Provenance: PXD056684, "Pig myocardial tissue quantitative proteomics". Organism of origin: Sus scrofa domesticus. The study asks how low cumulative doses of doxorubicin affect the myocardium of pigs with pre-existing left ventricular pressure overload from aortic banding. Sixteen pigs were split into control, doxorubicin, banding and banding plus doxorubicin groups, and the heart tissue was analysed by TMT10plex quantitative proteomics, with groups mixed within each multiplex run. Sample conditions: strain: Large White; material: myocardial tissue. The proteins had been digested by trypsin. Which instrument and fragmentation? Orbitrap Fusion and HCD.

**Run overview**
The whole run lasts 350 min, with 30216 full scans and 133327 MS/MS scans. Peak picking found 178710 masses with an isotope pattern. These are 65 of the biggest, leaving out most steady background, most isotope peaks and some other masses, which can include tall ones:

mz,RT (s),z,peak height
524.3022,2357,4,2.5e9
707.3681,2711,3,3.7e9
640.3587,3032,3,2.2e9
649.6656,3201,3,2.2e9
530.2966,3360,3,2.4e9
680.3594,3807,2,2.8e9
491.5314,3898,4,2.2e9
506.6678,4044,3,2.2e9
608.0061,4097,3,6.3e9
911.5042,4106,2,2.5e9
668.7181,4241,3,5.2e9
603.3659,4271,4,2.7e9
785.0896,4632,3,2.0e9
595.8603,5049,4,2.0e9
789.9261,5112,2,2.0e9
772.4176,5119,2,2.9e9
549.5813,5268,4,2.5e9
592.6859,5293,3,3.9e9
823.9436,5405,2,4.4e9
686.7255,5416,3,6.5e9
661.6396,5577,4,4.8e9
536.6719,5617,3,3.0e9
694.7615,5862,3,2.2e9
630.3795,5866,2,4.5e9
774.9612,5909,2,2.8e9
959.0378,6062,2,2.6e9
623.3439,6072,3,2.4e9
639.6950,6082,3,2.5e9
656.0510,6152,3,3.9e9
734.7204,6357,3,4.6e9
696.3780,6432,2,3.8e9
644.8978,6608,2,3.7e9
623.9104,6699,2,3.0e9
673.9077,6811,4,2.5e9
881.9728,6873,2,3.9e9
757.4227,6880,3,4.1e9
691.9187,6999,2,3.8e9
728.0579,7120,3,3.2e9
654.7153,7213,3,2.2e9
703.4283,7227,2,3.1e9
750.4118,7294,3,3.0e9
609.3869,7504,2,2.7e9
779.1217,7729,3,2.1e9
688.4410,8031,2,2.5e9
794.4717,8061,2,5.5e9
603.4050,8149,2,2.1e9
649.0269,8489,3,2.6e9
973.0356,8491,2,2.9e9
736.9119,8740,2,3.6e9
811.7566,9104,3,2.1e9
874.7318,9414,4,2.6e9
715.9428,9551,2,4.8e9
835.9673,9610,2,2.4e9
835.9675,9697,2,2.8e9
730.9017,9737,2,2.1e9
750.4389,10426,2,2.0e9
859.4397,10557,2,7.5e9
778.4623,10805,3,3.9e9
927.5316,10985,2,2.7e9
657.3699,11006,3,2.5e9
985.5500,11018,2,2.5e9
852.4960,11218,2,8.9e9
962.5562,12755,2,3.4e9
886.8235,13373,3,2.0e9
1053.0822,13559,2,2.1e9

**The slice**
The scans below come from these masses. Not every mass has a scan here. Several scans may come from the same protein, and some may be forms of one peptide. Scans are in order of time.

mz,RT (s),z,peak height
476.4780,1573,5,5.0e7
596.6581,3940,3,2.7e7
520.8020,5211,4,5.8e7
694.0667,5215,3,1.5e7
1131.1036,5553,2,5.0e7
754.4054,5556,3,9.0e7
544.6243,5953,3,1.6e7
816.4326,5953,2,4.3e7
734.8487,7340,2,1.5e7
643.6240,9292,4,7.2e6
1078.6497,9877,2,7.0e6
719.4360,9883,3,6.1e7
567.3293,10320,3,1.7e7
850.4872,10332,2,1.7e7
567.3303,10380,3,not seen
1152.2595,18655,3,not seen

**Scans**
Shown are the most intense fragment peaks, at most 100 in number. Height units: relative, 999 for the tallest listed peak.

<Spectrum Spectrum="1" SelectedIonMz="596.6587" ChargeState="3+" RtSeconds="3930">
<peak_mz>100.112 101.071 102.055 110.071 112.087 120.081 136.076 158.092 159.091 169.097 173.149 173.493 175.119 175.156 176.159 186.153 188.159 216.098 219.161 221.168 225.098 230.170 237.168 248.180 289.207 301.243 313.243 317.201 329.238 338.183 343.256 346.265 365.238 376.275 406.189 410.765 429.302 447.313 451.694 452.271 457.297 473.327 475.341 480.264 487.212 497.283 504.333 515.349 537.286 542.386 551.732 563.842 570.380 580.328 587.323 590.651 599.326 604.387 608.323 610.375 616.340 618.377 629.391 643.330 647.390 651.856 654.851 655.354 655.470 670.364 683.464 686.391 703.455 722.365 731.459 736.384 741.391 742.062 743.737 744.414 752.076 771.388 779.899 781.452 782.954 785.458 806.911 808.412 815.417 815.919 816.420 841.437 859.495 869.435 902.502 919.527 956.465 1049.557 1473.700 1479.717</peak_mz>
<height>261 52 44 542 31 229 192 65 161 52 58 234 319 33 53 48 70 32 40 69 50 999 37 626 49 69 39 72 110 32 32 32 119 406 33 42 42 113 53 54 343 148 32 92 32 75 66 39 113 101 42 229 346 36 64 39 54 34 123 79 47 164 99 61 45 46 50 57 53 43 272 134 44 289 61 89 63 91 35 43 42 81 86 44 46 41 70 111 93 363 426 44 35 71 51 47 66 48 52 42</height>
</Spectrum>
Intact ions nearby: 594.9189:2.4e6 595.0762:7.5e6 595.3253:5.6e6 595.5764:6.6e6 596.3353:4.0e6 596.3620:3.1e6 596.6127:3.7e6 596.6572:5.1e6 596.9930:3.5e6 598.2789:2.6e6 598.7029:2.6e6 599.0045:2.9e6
Peak identities:
230.170	whole tag
175.119	y1
722.365	b5
120.081	F immonium
136.076	Y immonium
159.091	W immonium
608.323	b4
537.286	b3
629.391	y3-NH3
480.264	b2
736.384	y10^2
317.201	b1
869.435	b6
956.465	b7
158.092	y1-NH3
655.354	y9^2 13C
452.271	a2
902.502	y5-NH3
654.851	y9^2
289.207	a1
919.527	y5
841.437	a6
515.349	y2-NH3
590.651	parent-H2O^3
580.328	a4
112.087	R-NH3 immonium
First choice: [TMT6plex]-SYGANFSWNK[TMT6plex]R
Confidence in the match: 0.99
Protein: NADH dehydrogenase [ubiquinone] iron-sulfur protein 4, mitochondrial (G8IFA6)

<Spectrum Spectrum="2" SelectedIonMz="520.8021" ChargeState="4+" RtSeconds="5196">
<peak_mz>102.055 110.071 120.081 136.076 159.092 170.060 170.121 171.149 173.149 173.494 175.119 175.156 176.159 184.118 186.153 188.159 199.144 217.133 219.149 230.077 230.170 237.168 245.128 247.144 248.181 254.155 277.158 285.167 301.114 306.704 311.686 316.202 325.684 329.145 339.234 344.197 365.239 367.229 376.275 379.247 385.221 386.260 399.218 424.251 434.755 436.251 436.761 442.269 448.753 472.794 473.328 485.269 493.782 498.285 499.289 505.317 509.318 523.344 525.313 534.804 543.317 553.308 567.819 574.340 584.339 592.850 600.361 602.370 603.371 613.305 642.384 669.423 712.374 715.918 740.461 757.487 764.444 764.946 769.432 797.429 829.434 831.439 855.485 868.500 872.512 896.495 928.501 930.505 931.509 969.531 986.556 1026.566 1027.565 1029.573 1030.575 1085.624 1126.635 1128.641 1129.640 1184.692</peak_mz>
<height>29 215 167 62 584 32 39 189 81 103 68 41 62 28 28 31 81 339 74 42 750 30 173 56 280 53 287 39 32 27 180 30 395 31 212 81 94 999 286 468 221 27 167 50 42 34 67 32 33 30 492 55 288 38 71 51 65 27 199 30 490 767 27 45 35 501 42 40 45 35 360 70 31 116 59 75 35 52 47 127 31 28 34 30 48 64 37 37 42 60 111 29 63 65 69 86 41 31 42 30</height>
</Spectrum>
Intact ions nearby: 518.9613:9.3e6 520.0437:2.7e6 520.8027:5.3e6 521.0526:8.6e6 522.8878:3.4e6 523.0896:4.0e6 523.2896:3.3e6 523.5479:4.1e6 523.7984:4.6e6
Peak identities:
367.229	b1
553.308	b2
230.170	whole tag
159.092	W immonium
592.850	y9^2
473.328	y2
543.317	y8^2
379.247	y5^2
325.684	b3^2
642.384	y10^2
217.133	int(PF-CO)
493.782	y7^2
277.158	b2^2
376.275	y1
110.071	H immonium
339.234	a1
525.313	a2
171.149	int(VV-CO)
245.128	int(PF)
399.218	b4^2
120.081	F immonium
797.429	b4
715.918	y11^2
986.556	y7
1085.624	y8
199.144	int(VV)
344.197	int(PFV)
757.487	y5
219.149	int(FV-CO)
669.423	y4-NH3
436.761	y6^2
896.495	b5
969.531	y7-NH3
740.461	y5-NH3
247.144	int(FV)
485.269	y7-NH3^2
764.946	y12^2 13C
872.512	y6
769.432	a4
230.077	int(ND)
285.167	int(AGR)
498.285	b6^2
764.444	y12^2
584.339	y9-NH3^2
855.485	y6-NH3
448.753	b5^2
301.114	int(NDA)
329.145	int(VND)
534.804	y8-NH3^2
1184.692	y9
237.168	y2^2
868.500	a5
184.118	b1^2
306.704	y3-NH3^2
First choice: [TMT6plex]-HWPFVVVNDAGRPK[TMT6plex]
Confidence in the match: 0.99
Protein: Heat shock cognate 71 kDa protein isoform X1 (A0A480ECX1)

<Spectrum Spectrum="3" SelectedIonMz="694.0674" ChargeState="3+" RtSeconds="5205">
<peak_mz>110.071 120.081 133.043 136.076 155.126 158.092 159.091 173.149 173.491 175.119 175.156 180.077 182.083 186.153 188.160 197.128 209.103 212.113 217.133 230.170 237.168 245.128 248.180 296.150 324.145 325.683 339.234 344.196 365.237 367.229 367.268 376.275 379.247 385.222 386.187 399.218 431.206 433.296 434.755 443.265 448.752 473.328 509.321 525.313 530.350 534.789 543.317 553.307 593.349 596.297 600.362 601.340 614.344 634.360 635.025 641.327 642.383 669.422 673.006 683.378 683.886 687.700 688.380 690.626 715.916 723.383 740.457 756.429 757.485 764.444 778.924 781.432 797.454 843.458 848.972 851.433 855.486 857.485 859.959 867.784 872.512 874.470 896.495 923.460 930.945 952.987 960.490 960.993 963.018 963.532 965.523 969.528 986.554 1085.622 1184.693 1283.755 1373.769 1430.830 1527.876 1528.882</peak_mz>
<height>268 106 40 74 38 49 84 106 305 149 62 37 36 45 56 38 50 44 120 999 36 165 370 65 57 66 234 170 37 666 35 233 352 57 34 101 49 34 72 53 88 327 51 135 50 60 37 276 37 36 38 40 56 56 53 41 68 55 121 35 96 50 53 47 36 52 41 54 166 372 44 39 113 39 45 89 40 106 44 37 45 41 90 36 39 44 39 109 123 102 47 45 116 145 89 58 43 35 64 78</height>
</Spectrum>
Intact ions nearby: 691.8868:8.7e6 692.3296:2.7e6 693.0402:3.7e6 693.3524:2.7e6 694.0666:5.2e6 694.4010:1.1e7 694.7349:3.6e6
The same neutral mass as scan 2, at another charge and at about the same time. Recurring here: scan 2's y6, y7, y8, y8^2, y9, y10^2, y11^2 and y12^2.
Peak identities:
230.170	whole tag
367.229	b1
764.444	y12^2
379.247	y5^2
473.328	y2
553.307	b2
110.071	H immonium
339.234	a1
376.275	y1
344.196	int(PFV)
757.485	y5
245.128	int(PF)
1085.622	y8
525.313	a2
217.133	int(PF-CO)
986.554	y7
120.081	F immonium
857.485	y13^2
399.218	b4^2
896.495	b5
1184.693	y9
448.752	b5^2
159.091	W immonium
1528.882	y12 13C
642.383	y10^2
325.683	b3^2
1527.876	y12
1283.755	y10
669.422	y4-NH3
443.265	int(PFVV)
431.206	int(WPF)
848.972	y13-NH3^2
969.528	y7-NH3
872.512	y6
740.457	y5-NH3
855.486	y6-NH3
543.317	y8^2
237.168	y2^2
715.916	y11^2
1430.830	y11
First choice: [TMT6plex]-HWPFVVVNDAGRPK[TMT6plex]
Confidence in the match: 0.99
Protein: Heat shock cognate 71 kDa protein isoform X1 (A0A480ECX1)

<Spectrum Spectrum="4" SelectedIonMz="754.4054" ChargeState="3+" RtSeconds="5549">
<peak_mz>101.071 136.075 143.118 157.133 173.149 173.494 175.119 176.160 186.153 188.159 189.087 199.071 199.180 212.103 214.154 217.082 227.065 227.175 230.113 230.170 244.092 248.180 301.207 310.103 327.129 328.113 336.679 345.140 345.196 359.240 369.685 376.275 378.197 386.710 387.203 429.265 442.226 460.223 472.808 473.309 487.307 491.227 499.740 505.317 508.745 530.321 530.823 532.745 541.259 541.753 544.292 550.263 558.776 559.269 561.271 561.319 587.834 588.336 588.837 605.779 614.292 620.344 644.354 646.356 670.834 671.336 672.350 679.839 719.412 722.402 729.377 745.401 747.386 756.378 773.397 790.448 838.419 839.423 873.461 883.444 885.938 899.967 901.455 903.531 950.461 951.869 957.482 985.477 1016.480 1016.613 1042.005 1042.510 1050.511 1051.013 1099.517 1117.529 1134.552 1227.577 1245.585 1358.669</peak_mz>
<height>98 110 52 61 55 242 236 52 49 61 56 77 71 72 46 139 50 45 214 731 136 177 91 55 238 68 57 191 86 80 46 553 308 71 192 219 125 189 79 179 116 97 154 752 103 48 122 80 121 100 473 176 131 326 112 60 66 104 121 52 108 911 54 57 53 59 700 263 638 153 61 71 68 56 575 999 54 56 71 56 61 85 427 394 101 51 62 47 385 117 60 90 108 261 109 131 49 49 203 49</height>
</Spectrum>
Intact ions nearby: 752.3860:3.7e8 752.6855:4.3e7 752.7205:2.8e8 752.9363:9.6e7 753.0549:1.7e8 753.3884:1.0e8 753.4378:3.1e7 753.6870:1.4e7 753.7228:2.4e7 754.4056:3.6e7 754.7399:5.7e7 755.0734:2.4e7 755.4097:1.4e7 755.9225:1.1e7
Peak identities:
790.448	y5
620.344	y3
505.317	y2
230.170	whole tag
672.350	b4
719.412	y4
773.397	b5
376.275	y1
544.292	b3
901.455	b6
903.531	y6
1016.480	b7
327.129	int(DQT-H2O)
429.265	b2
230.113	int(QT)
1245.585	b9
345.140	int(DQT)
217.082	int(DT)
244.092	int(QD)
1117.529	b8
1016.613	y7
487.307	y2-H2O
1099.517	b8-H2O
101.071	Q immonium
301.207	b1
199.071	int(DT-H2O)
212.103	int(QT-H2O)
745.401	a5
199.180	int(LI-CO)
873.461	a6
189.087	int(DT-CO)
883.444	b6-H2O
644.354	a4
1227.577	b9-H2O
1358.669	b10
227.175	int(LI)
First choice: [TMT6plex]-AQDQTQDTQLIAVDEK[TMT6plex]
Confidence in the match: 0.99
Protein: NADH dehydrogenase [ubiquinone] iron-sulfur protein 4, mitochondrial (G8IFA6)

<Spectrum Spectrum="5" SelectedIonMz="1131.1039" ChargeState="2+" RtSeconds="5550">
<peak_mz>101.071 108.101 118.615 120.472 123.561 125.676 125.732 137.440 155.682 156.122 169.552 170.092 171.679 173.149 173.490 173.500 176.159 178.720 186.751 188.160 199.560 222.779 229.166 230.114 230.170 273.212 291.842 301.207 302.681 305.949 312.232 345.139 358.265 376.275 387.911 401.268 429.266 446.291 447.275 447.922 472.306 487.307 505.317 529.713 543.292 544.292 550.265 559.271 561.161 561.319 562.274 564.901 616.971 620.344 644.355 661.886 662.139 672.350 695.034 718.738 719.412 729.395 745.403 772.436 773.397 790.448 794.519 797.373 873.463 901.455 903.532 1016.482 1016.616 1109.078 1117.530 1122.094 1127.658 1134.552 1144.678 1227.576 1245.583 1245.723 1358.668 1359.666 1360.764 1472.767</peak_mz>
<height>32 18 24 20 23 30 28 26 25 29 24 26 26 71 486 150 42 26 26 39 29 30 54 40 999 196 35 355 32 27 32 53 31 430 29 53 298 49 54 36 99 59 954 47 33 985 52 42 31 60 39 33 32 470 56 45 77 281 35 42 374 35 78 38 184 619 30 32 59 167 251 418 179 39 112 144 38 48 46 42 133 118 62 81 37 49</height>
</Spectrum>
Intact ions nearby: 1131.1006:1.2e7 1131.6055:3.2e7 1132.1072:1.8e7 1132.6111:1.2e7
Same neutral mass as scan 4, at another charge and at about the same time. Recurring here: that scan's b10, y1, y2, y3, y4, y5, y6 and y7.
Peak identities:
230.170	whole tag
544.292	b3
505.317	y2
790.448	y5
620.344	y3
376.275	y1
1016.482	b7
719.412	y4
301.207	b1
429.266	b2
672.350	b4
903.532	y6
273.212	a1
773.397	b5
1016.616	y7
901.455	b6
1122.094	parent-H2O^2
1245.583	b9
1245.723	y9
1117.530	b8
1359.666	b10 13C
745.403	a5
1358.668	b10
487.307	y2-H2O
873.463	a6
644.355	a4
401.268	a2
345.139	int(DQT)
1144.678	y8
1227.576	b9-H2O
230.114	int(QT)
1127.658	y8-NH3
772.436	y5-H2O
101.071	Q immonium
358.265	y1-H2O
First choice: [TMT6plex]-AQDQTQDTQLIAVDEK[TMT6plex]
Confidence in the match: 0.99
Protein: NADH dehydrogenase [ubiquinone] iron-sulfur protein 4, mitochondrial (G8IFA6)

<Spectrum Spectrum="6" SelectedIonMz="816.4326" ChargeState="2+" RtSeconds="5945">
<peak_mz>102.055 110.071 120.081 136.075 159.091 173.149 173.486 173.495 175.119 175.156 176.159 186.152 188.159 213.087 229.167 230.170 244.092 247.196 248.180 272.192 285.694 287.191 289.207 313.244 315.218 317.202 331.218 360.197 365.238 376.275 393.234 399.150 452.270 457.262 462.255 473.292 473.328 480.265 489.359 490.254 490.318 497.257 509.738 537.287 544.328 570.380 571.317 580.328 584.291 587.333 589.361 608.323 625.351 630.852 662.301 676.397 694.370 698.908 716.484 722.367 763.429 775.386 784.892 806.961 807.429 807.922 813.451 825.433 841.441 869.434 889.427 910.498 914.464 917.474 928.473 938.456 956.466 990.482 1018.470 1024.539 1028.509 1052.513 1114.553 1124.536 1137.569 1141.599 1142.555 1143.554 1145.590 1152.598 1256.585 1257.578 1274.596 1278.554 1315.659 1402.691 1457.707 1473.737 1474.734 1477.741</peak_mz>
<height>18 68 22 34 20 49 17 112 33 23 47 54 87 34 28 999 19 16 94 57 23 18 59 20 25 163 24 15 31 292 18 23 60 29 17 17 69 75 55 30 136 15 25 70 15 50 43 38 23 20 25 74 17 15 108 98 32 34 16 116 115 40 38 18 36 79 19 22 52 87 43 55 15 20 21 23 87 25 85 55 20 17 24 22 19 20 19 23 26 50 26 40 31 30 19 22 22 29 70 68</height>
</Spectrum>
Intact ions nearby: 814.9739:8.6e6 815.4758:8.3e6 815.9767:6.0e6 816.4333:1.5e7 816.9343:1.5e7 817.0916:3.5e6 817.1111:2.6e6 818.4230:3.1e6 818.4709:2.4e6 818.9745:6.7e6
Against scan 1, the neutral mass is about 156.10 Da lighter. Recurring here: that scan's b1, b2, b3, b4, b5, b6 and b7. Moved by the same mass: that scan's y5 to 763.429 (y4 here).
Peak identities:
230.170	whole tag
376.275	y1
317.202	b1
490.318	y2
722.367	b5
763.429	y4
676.397	y3
956.466	b7
869.434	b6
807.922	parent-NH3^2
480.265	b2
608.323	b4
537.287	b3
452.270	a2
289.207	a1
1024.539	y6
910.498	y5
841.441	a6
1152.598	y8
1257.578	b9 13C
580.328	a4
807.429	parent-H2O^2
136.075	Y immonium
694.370	a5
1256.585	b9
1114.553	a8
1143.554	b8 13C
938.456	b7-H2O
120.081	F immonium
1124.536	b8-H2O
928.473	a7
159.091	W immonium
1315.659	y9
1142.555	b8
462.255	b2-H2O
473.292	y2-NH3
First choice: [TMT6plex]-SYGANFSWNK[TMT6plex]
Confidence in the match: 0.99
Protein: NADH dehydrogenase [ubiquinone] iron-sulfur protein 4, mitochondrial (G8IFA6)

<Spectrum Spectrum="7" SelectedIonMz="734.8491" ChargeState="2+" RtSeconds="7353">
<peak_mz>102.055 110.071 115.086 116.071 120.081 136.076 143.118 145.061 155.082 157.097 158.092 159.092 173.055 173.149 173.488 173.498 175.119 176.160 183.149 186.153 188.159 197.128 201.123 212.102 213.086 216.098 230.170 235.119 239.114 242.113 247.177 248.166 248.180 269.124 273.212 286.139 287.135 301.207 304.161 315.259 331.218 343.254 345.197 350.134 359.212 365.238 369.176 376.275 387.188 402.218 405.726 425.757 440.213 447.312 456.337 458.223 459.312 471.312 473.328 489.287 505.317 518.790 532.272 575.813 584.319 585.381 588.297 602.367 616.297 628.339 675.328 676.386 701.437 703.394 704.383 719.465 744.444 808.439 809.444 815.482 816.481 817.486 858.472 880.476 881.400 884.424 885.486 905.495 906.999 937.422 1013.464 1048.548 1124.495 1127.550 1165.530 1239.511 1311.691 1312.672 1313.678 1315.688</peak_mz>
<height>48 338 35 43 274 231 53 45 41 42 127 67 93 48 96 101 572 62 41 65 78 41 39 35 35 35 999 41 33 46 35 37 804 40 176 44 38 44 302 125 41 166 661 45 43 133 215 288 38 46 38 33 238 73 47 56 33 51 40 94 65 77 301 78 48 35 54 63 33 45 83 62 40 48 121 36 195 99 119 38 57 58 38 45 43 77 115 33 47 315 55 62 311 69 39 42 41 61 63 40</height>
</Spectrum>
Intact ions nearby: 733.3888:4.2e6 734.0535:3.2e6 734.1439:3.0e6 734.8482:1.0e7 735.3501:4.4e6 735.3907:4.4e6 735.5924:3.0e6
Peak identities:
230.170	whole tag
345.197	b1
175.119	y1
937.422	b6
1124.495	y9
304.161	y2
532.272	y4
120.081	F immonium
158.092	y1-NH3
675.328	b4
159.092	W immonium
588.297	b3
102.055	E immonium
402.218	b2
350.134	int(SFD)
881.400	y7
1165.530	b8
287.135	y2-NH3
First choice: [TMT6plex]-N[Deamidated]GWSFDVEER
Confidence in the match: 0.99
Protein: NADH dehydrogenase [ubiquinone] iron-sulfur protein 4, mitochondrial (G8IFA6)

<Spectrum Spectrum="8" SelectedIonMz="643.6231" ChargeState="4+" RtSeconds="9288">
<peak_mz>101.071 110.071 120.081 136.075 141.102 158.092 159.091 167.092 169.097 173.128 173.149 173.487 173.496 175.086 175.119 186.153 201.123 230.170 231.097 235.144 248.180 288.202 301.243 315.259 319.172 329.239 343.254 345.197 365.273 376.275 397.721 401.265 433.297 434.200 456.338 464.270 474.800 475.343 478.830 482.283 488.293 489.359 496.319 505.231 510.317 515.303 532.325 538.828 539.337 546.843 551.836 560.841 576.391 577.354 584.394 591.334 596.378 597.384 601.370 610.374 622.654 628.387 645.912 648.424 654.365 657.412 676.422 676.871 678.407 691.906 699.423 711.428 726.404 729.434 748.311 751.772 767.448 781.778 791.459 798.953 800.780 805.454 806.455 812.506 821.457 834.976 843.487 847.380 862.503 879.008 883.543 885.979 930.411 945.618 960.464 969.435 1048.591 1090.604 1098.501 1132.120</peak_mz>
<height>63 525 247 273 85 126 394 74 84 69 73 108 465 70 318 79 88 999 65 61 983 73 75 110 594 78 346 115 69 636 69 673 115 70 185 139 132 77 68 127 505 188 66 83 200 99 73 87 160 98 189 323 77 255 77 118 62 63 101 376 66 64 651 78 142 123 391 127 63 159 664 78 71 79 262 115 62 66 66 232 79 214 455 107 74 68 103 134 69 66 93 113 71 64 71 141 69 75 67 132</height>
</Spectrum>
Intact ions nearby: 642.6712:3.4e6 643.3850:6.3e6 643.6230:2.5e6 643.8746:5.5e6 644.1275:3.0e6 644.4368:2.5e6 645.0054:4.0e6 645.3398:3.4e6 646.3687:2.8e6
Peak identities:
230.170	whole tag
401.265	b3^2
319.172	y3
488.293	y7^2
610.374	b7^2
560.841	b6^2
175.119	y1
136.075	Y immonium
120.081	F immonium
798.953	b10^2
510.317	b5^2
551.836	b6-H2O^2
691.906	b8^2
474.800	b4^2
676.871	y10^2
158.092	y1-NH3
657.412	int(DAIK[TMT6plex])
751.772	b14^3
885.979	y14^2
601.370	b7-H2O^2
329.239	b1
301.243	a1
1090.604	y8
726.404	y11^2
434.200	y4
791.459	y5
First choice: [TMT6plex]-VK[TMT6plex]DFATVYVDAIK[TMT6plex]DSGR
Confidence in the match: 0.99
Protein: Apolipoprotein A-I (APOA1, P18648)

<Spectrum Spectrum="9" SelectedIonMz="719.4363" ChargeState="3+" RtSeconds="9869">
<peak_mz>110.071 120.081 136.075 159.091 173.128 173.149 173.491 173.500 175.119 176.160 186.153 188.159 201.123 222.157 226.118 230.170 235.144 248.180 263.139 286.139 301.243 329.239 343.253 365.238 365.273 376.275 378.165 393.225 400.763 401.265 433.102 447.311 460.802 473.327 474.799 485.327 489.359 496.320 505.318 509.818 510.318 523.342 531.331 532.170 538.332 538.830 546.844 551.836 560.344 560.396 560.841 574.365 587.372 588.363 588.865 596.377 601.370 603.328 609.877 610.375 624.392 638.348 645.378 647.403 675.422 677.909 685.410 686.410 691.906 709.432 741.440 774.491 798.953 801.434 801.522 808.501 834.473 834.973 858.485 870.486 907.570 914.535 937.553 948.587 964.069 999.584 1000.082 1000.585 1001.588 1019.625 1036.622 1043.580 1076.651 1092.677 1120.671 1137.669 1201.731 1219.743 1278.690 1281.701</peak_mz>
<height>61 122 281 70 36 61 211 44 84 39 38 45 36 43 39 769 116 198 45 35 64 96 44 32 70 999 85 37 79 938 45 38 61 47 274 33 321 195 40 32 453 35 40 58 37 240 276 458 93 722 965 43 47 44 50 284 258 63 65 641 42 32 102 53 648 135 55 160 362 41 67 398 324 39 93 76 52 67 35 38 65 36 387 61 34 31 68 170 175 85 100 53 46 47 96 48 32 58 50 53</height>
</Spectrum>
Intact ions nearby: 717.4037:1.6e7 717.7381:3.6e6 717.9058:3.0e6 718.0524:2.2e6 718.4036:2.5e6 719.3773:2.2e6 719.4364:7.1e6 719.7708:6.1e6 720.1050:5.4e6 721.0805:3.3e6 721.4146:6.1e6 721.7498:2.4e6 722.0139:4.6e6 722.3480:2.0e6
Relative to scan 8, the neutral mass is about 415.18 Da lighter. Shared peaks include scan 8's b1, b3^2, b4^2, b5^2, b6^2, b7^2, b8^2 and b10^2. Moved by the same mass: that scan's y5 to 376.275 (y1 here), y8 to 675.422 (y4 here).
Peak identities:
376.275	y1
560.841	b6^2
401.265	b3^2
230.170	whole tag
560.396	y3
675.422	y4
610.375	b7^2
551.836	b6-H2O^2
510.318	b5^2
774.491	y5
937.553	y6
691.906	b8^2
798.953	b10^2
489.359	y2
136.075	Y immonium
474.799	b4^2
601.370	b7-H2O^2
120.081	F immonium
235.144	int(VY-CO)
1036.622	y7
329.239	b1
1120.671	b6
801.522	b3
378.165	int(YVD)
1019.625	b5
741.440	b9^2
834.973	b11^2 13C
301.243	a1
948.587	b4
1219.743	b7
834.473	b11^2
1137.669	y8
1092.677	a6
263.139	int(VY)
914.535	y12^2
201.123	int(TV)
173.128	int(TV-CO)
286.139	int(VDA)
1201.731	b7-H2O
First choice: [TMT6plex]-VK[TMT6plex]DFATVYVDAIK[TMT6plex]
Confidence in the match: 0.99
Protein: Apolipoprotein A-I (APOA1, P18648)

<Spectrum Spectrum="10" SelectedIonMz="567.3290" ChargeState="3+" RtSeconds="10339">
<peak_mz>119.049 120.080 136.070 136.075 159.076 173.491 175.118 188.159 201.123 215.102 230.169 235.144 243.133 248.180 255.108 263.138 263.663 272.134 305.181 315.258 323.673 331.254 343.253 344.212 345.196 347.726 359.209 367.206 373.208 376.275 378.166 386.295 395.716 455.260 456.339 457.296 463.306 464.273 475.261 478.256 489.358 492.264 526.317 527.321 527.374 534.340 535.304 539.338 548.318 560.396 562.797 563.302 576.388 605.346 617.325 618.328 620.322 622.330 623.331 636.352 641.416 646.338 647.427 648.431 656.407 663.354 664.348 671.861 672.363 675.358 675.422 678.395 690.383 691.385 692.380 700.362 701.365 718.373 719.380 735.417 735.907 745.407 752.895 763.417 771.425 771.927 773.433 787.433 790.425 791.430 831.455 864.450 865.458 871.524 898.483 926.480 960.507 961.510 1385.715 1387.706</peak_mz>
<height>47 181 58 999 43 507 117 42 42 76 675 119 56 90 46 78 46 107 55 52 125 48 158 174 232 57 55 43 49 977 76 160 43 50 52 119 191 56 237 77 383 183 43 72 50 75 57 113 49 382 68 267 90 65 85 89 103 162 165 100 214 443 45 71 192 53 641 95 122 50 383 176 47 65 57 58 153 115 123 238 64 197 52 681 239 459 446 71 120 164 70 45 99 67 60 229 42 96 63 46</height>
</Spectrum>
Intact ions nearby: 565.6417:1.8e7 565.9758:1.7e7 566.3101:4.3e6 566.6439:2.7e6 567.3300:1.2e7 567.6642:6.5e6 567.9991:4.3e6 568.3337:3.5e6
Relative to scan 9, this peptide measures about 456.32 Da lighter. The peaks in common include that scan's y1, y2, y3 and y4. Moved by the same mass: scan 9's b3 to 345.196 (b1 here), b4 to 492.264 (b2 here), b5 to 563.302 (b3 here), b6 to 664.348 (b4 here), b7 to 763.417 (b5 here).
Peak identities:
136.075	Y immonium
376.275	y1
763.417	b5
230.169	whole tag
664.348	b4
646.338	b4-H2O
489.358	y2
675.422	y4
560.396	y3
563.302	b3
735.417	a5
345.196	b1
926.480	b6
745.407	b5-H2O
492.264	b2
120.080	F immonium
678.395	y10^2
235.144	int(VY-CO)
636.352	a4
263.138	int(VY)
215.102	int(VD)
378.166	int(YVD)
898.483	a6
535.304	a3
464.273	a2
201.123	int(TV)
First choice: [TMT6plex]-DFATVYVDAIK[TMT6plex]
Confidence in the match: 0.99
Protein: Apolipoprotein A-I (APOA1, P18648)

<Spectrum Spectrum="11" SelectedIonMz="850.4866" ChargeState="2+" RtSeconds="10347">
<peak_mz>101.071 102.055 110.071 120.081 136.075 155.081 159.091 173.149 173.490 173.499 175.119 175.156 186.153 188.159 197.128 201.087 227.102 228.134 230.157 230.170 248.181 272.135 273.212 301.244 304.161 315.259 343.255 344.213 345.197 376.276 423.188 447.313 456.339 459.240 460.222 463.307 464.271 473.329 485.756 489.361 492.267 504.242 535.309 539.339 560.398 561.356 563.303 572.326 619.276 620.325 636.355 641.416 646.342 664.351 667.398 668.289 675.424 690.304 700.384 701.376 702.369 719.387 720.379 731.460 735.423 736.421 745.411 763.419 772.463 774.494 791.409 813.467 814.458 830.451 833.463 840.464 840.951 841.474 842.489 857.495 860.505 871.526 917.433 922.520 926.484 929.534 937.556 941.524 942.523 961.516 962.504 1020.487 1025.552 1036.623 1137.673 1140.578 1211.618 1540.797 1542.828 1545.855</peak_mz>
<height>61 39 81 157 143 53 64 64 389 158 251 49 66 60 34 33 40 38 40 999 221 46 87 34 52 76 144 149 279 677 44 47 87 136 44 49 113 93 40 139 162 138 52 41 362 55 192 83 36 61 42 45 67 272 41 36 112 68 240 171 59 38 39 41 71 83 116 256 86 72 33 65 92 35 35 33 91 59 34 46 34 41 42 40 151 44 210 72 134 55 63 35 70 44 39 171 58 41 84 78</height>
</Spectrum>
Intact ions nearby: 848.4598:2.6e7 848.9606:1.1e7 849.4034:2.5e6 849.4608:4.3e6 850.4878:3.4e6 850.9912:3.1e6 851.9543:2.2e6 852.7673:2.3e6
Same neutral mass as scan 10, in a different charge state and at about the same time. The peaks in common include that scan's b3, b4, b5, b6, y1, y2, y3 and y4.
Peak identities:
230.170	whole tag
376.276	y1
560.398	y3
345.197	b1
664.351	b4
763.419	b5
937.556	y6
563.303	b3
1140.578	b8
492.267	b2
120.081	F immonium
926.484	b6
136.075	Y immonium
489.361	y2
745.411	b5-H2O
464.271	a2
675.424	y4
774.494	y5
735.423	a5
1025.552	b7
646.342	b4-H2O
1211.618	b9
535.309	a3
1036.623	y7
636.355	a4
1137.673	y8
First choice: [TMT6plex]-DFATVYVDAIK[TMT6plex]
Confidence in the match: 0.99
Protein: Apolipoprotein A-I (APOA1, P18648)

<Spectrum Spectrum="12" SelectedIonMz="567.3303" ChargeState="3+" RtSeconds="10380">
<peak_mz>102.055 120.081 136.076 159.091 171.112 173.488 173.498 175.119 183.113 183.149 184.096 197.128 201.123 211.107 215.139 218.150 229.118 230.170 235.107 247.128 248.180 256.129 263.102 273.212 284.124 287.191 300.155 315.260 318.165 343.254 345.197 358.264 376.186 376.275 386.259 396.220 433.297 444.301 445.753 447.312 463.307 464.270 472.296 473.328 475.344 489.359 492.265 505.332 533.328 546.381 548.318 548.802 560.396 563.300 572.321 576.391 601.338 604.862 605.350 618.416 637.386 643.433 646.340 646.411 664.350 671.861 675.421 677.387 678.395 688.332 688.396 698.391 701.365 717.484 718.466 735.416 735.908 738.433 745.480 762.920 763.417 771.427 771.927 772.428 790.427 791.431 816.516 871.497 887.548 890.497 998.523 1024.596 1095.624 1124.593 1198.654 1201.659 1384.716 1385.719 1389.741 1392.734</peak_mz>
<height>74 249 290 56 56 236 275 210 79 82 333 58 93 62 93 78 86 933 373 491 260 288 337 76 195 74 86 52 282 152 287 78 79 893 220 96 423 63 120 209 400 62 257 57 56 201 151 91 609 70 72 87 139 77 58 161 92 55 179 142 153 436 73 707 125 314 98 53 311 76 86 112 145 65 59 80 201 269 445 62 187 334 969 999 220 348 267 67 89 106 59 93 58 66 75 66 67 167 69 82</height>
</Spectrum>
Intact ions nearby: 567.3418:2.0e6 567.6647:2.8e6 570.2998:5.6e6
The same precursor as scan 10. The peaks in common include scan 10's b3, b4, b5, y1, y2, y3, y4 and y10^2.
Peak identities:
230.170	whole tag
376.275	y1
678.395	y10^2
136.076	Y immonium
345.197	b1
120.081	F immonium
489.359	y2
763.417	b5
492.265	b2
560.396	y3
664.350	b4
675.421	y4
358.264	y1-H2O
563.300	b3
646.340	b4-H2O
464.270	a2
604.862	y9^2
First choice: [TMT6plex]-DFATVYVDAIK[TMT6plex]
Confidence in the match: 0.90
Protein: Apolipoprotein A-I (APOA1, P18648)

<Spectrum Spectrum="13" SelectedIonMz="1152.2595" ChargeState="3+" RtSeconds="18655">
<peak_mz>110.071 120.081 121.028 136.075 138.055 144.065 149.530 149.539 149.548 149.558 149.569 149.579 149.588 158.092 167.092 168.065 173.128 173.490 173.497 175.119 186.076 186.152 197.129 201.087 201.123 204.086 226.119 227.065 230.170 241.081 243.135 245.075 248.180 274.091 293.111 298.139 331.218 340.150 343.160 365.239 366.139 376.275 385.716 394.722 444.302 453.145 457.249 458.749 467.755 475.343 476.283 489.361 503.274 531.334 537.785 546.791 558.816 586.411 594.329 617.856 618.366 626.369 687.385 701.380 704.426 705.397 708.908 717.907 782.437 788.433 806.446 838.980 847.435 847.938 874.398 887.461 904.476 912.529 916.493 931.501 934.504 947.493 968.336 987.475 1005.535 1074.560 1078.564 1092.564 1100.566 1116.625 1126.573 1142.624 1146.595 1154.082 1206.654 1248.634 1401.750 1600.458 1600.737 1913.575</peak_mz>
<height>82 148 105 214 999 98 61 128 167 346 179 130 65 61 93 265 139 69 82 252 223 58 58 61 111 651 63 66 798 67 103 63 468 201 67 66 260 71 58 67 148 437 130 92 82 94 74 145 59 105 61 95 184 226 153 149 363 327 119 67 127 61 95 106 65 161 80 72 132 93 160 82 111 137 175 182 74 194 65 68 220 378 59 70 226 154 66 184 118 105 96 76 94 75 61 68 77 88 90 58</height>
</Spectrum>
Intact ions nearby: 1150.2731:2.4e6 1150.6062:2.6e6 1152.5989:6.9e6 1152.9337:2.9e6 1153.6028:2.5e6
Peak identities:
230.170	whole tag
331.218	b1
175.119	y1
531.334	b3
1005.535	b8
934.504	b7
136.075	Y immonium
1092.564	b9
705.397	b5
806.446	b6
1074.560	b9-H2O
120.081	F immonium
618.366	b4
687.385	b5-H2O
788.433	b6-H2O
444.302	b2
916.493	b7-H2O
158.092	y1-NH3
First choice: [TMT6plex]-TLSSSTQASIEIDSLYEGIDFYTSITRAR as its M+1 isotope
Confidence in the match: 0.90
Protein: Heat shock cognate 71 kDa protein isoform X1 (A0A480ECX1)

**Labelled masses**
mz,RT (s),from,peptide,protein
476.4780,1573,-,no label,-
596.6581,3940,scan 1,[TMT6plex]-SYGANFSWNK[TMT6plex]R,"NADH dehydrogenase [ubiquinone] iron-sulfur protein 4, mitochondrial (G8IFA6)"
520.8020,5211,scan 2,[TMT6plex]-HWPFVVVNDAGRPK[TMT6plex],Heat shock cognate 71 kDa protein isoform X1 (A0A480ECX1)
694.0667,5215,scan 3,[TMT6plex]-HWPFVVVNDAGRPK[TMT6plex],Heat shock cognate 71 kDa protein isoform X1 (A0A480ECX1)
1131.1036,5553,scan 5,[TMT6plex]-AQDQTQDTQLIAVDEK[TMT6plex],"NADH dehydrogenase [ubiquinone] iron-sulfur protein 4, mitochondrial (G8IFA6)"
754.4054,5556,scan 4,[TMT6plex]-AQDQTQDTQLIAVDEK[TMT6plex],"NADH dehydrogenase [ubiquinone] iron-sulfur protein 4, mitochondrial (G8IFA6)"
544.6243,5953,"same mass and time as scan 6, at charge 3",[TMT6plex]-SYGANFSWNK[TMT6plex],"NADH dehydrogenase [ubiquinone] iron-sulfur protein 4, mitochondrial (G8IFA6)"
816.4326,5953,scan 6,[TMT6plex]-SYGANFSWNK[TMT6plex],"NADH dehydrogenase [ubiquinone] iron-sulfur protein 4, mitochondrial (G8IFA6)"
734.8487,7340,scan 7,[TMT6plex]-N[Deamidated]GWSFDVEER,"NADH dehydrogenase [ubiquinone] iron-sulfur protein 4, mitochondrial (G8IFA6)"
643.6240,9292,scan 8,[TMT6plex]-VK[TMT6plex]DFATVYVDAIK[TMT6plex]DSGR,APOA1
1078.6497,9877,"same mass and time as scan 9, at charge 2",[TMT6plex]-VK[TMT6plex]DFATVYVDAIK[TMT6plex],APOA1
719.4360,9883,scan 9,[TMT6plex]-VK[TMT6plex]DFATVYVDAIK[TMT6plex],APOA1
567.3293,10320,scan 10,[TMT6plex]-DFATVYVDAIK[TMT6plex],APOA1
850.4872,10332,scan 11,[TMT6plex]-DFATVYVDAIK[TMT6plex],APOA1
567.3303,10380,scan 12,[TMT6plex]-DFATVYVDAIK[TMT6plex],APOA1
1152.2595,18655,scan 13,[TMT6plex]-TLSSSTQASIEIDSLYEGIDFYTSITRAR as its M+1 isotope,Heat shock cognate 71 kDa protein isoform X1 (A0A480ECX1)

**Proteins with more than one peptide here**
- Scans 1, 4, 5, 6 and 7: 4 peptides of NADH dehydrogenase [ubiquinone] iron-sulfur protein 4, mitochondrial (G8IFA6). These scans cover residues 43-58, 141-150 and 159-169 of its 175 residues.
- Scans 2, 3 and 13: 2 peptides of Heat shock cognate 71 kDa protein isoform X1 (A0A480ECX1). These scans cover residues 89-102 and 273-301 of its 646 residues.
- Scans 8, 9, 10, 11 and 12: 3 peptides of Apolipoprotein A-I (APOA1, P18648). These scans cover residues 34-50 of its 265 residues.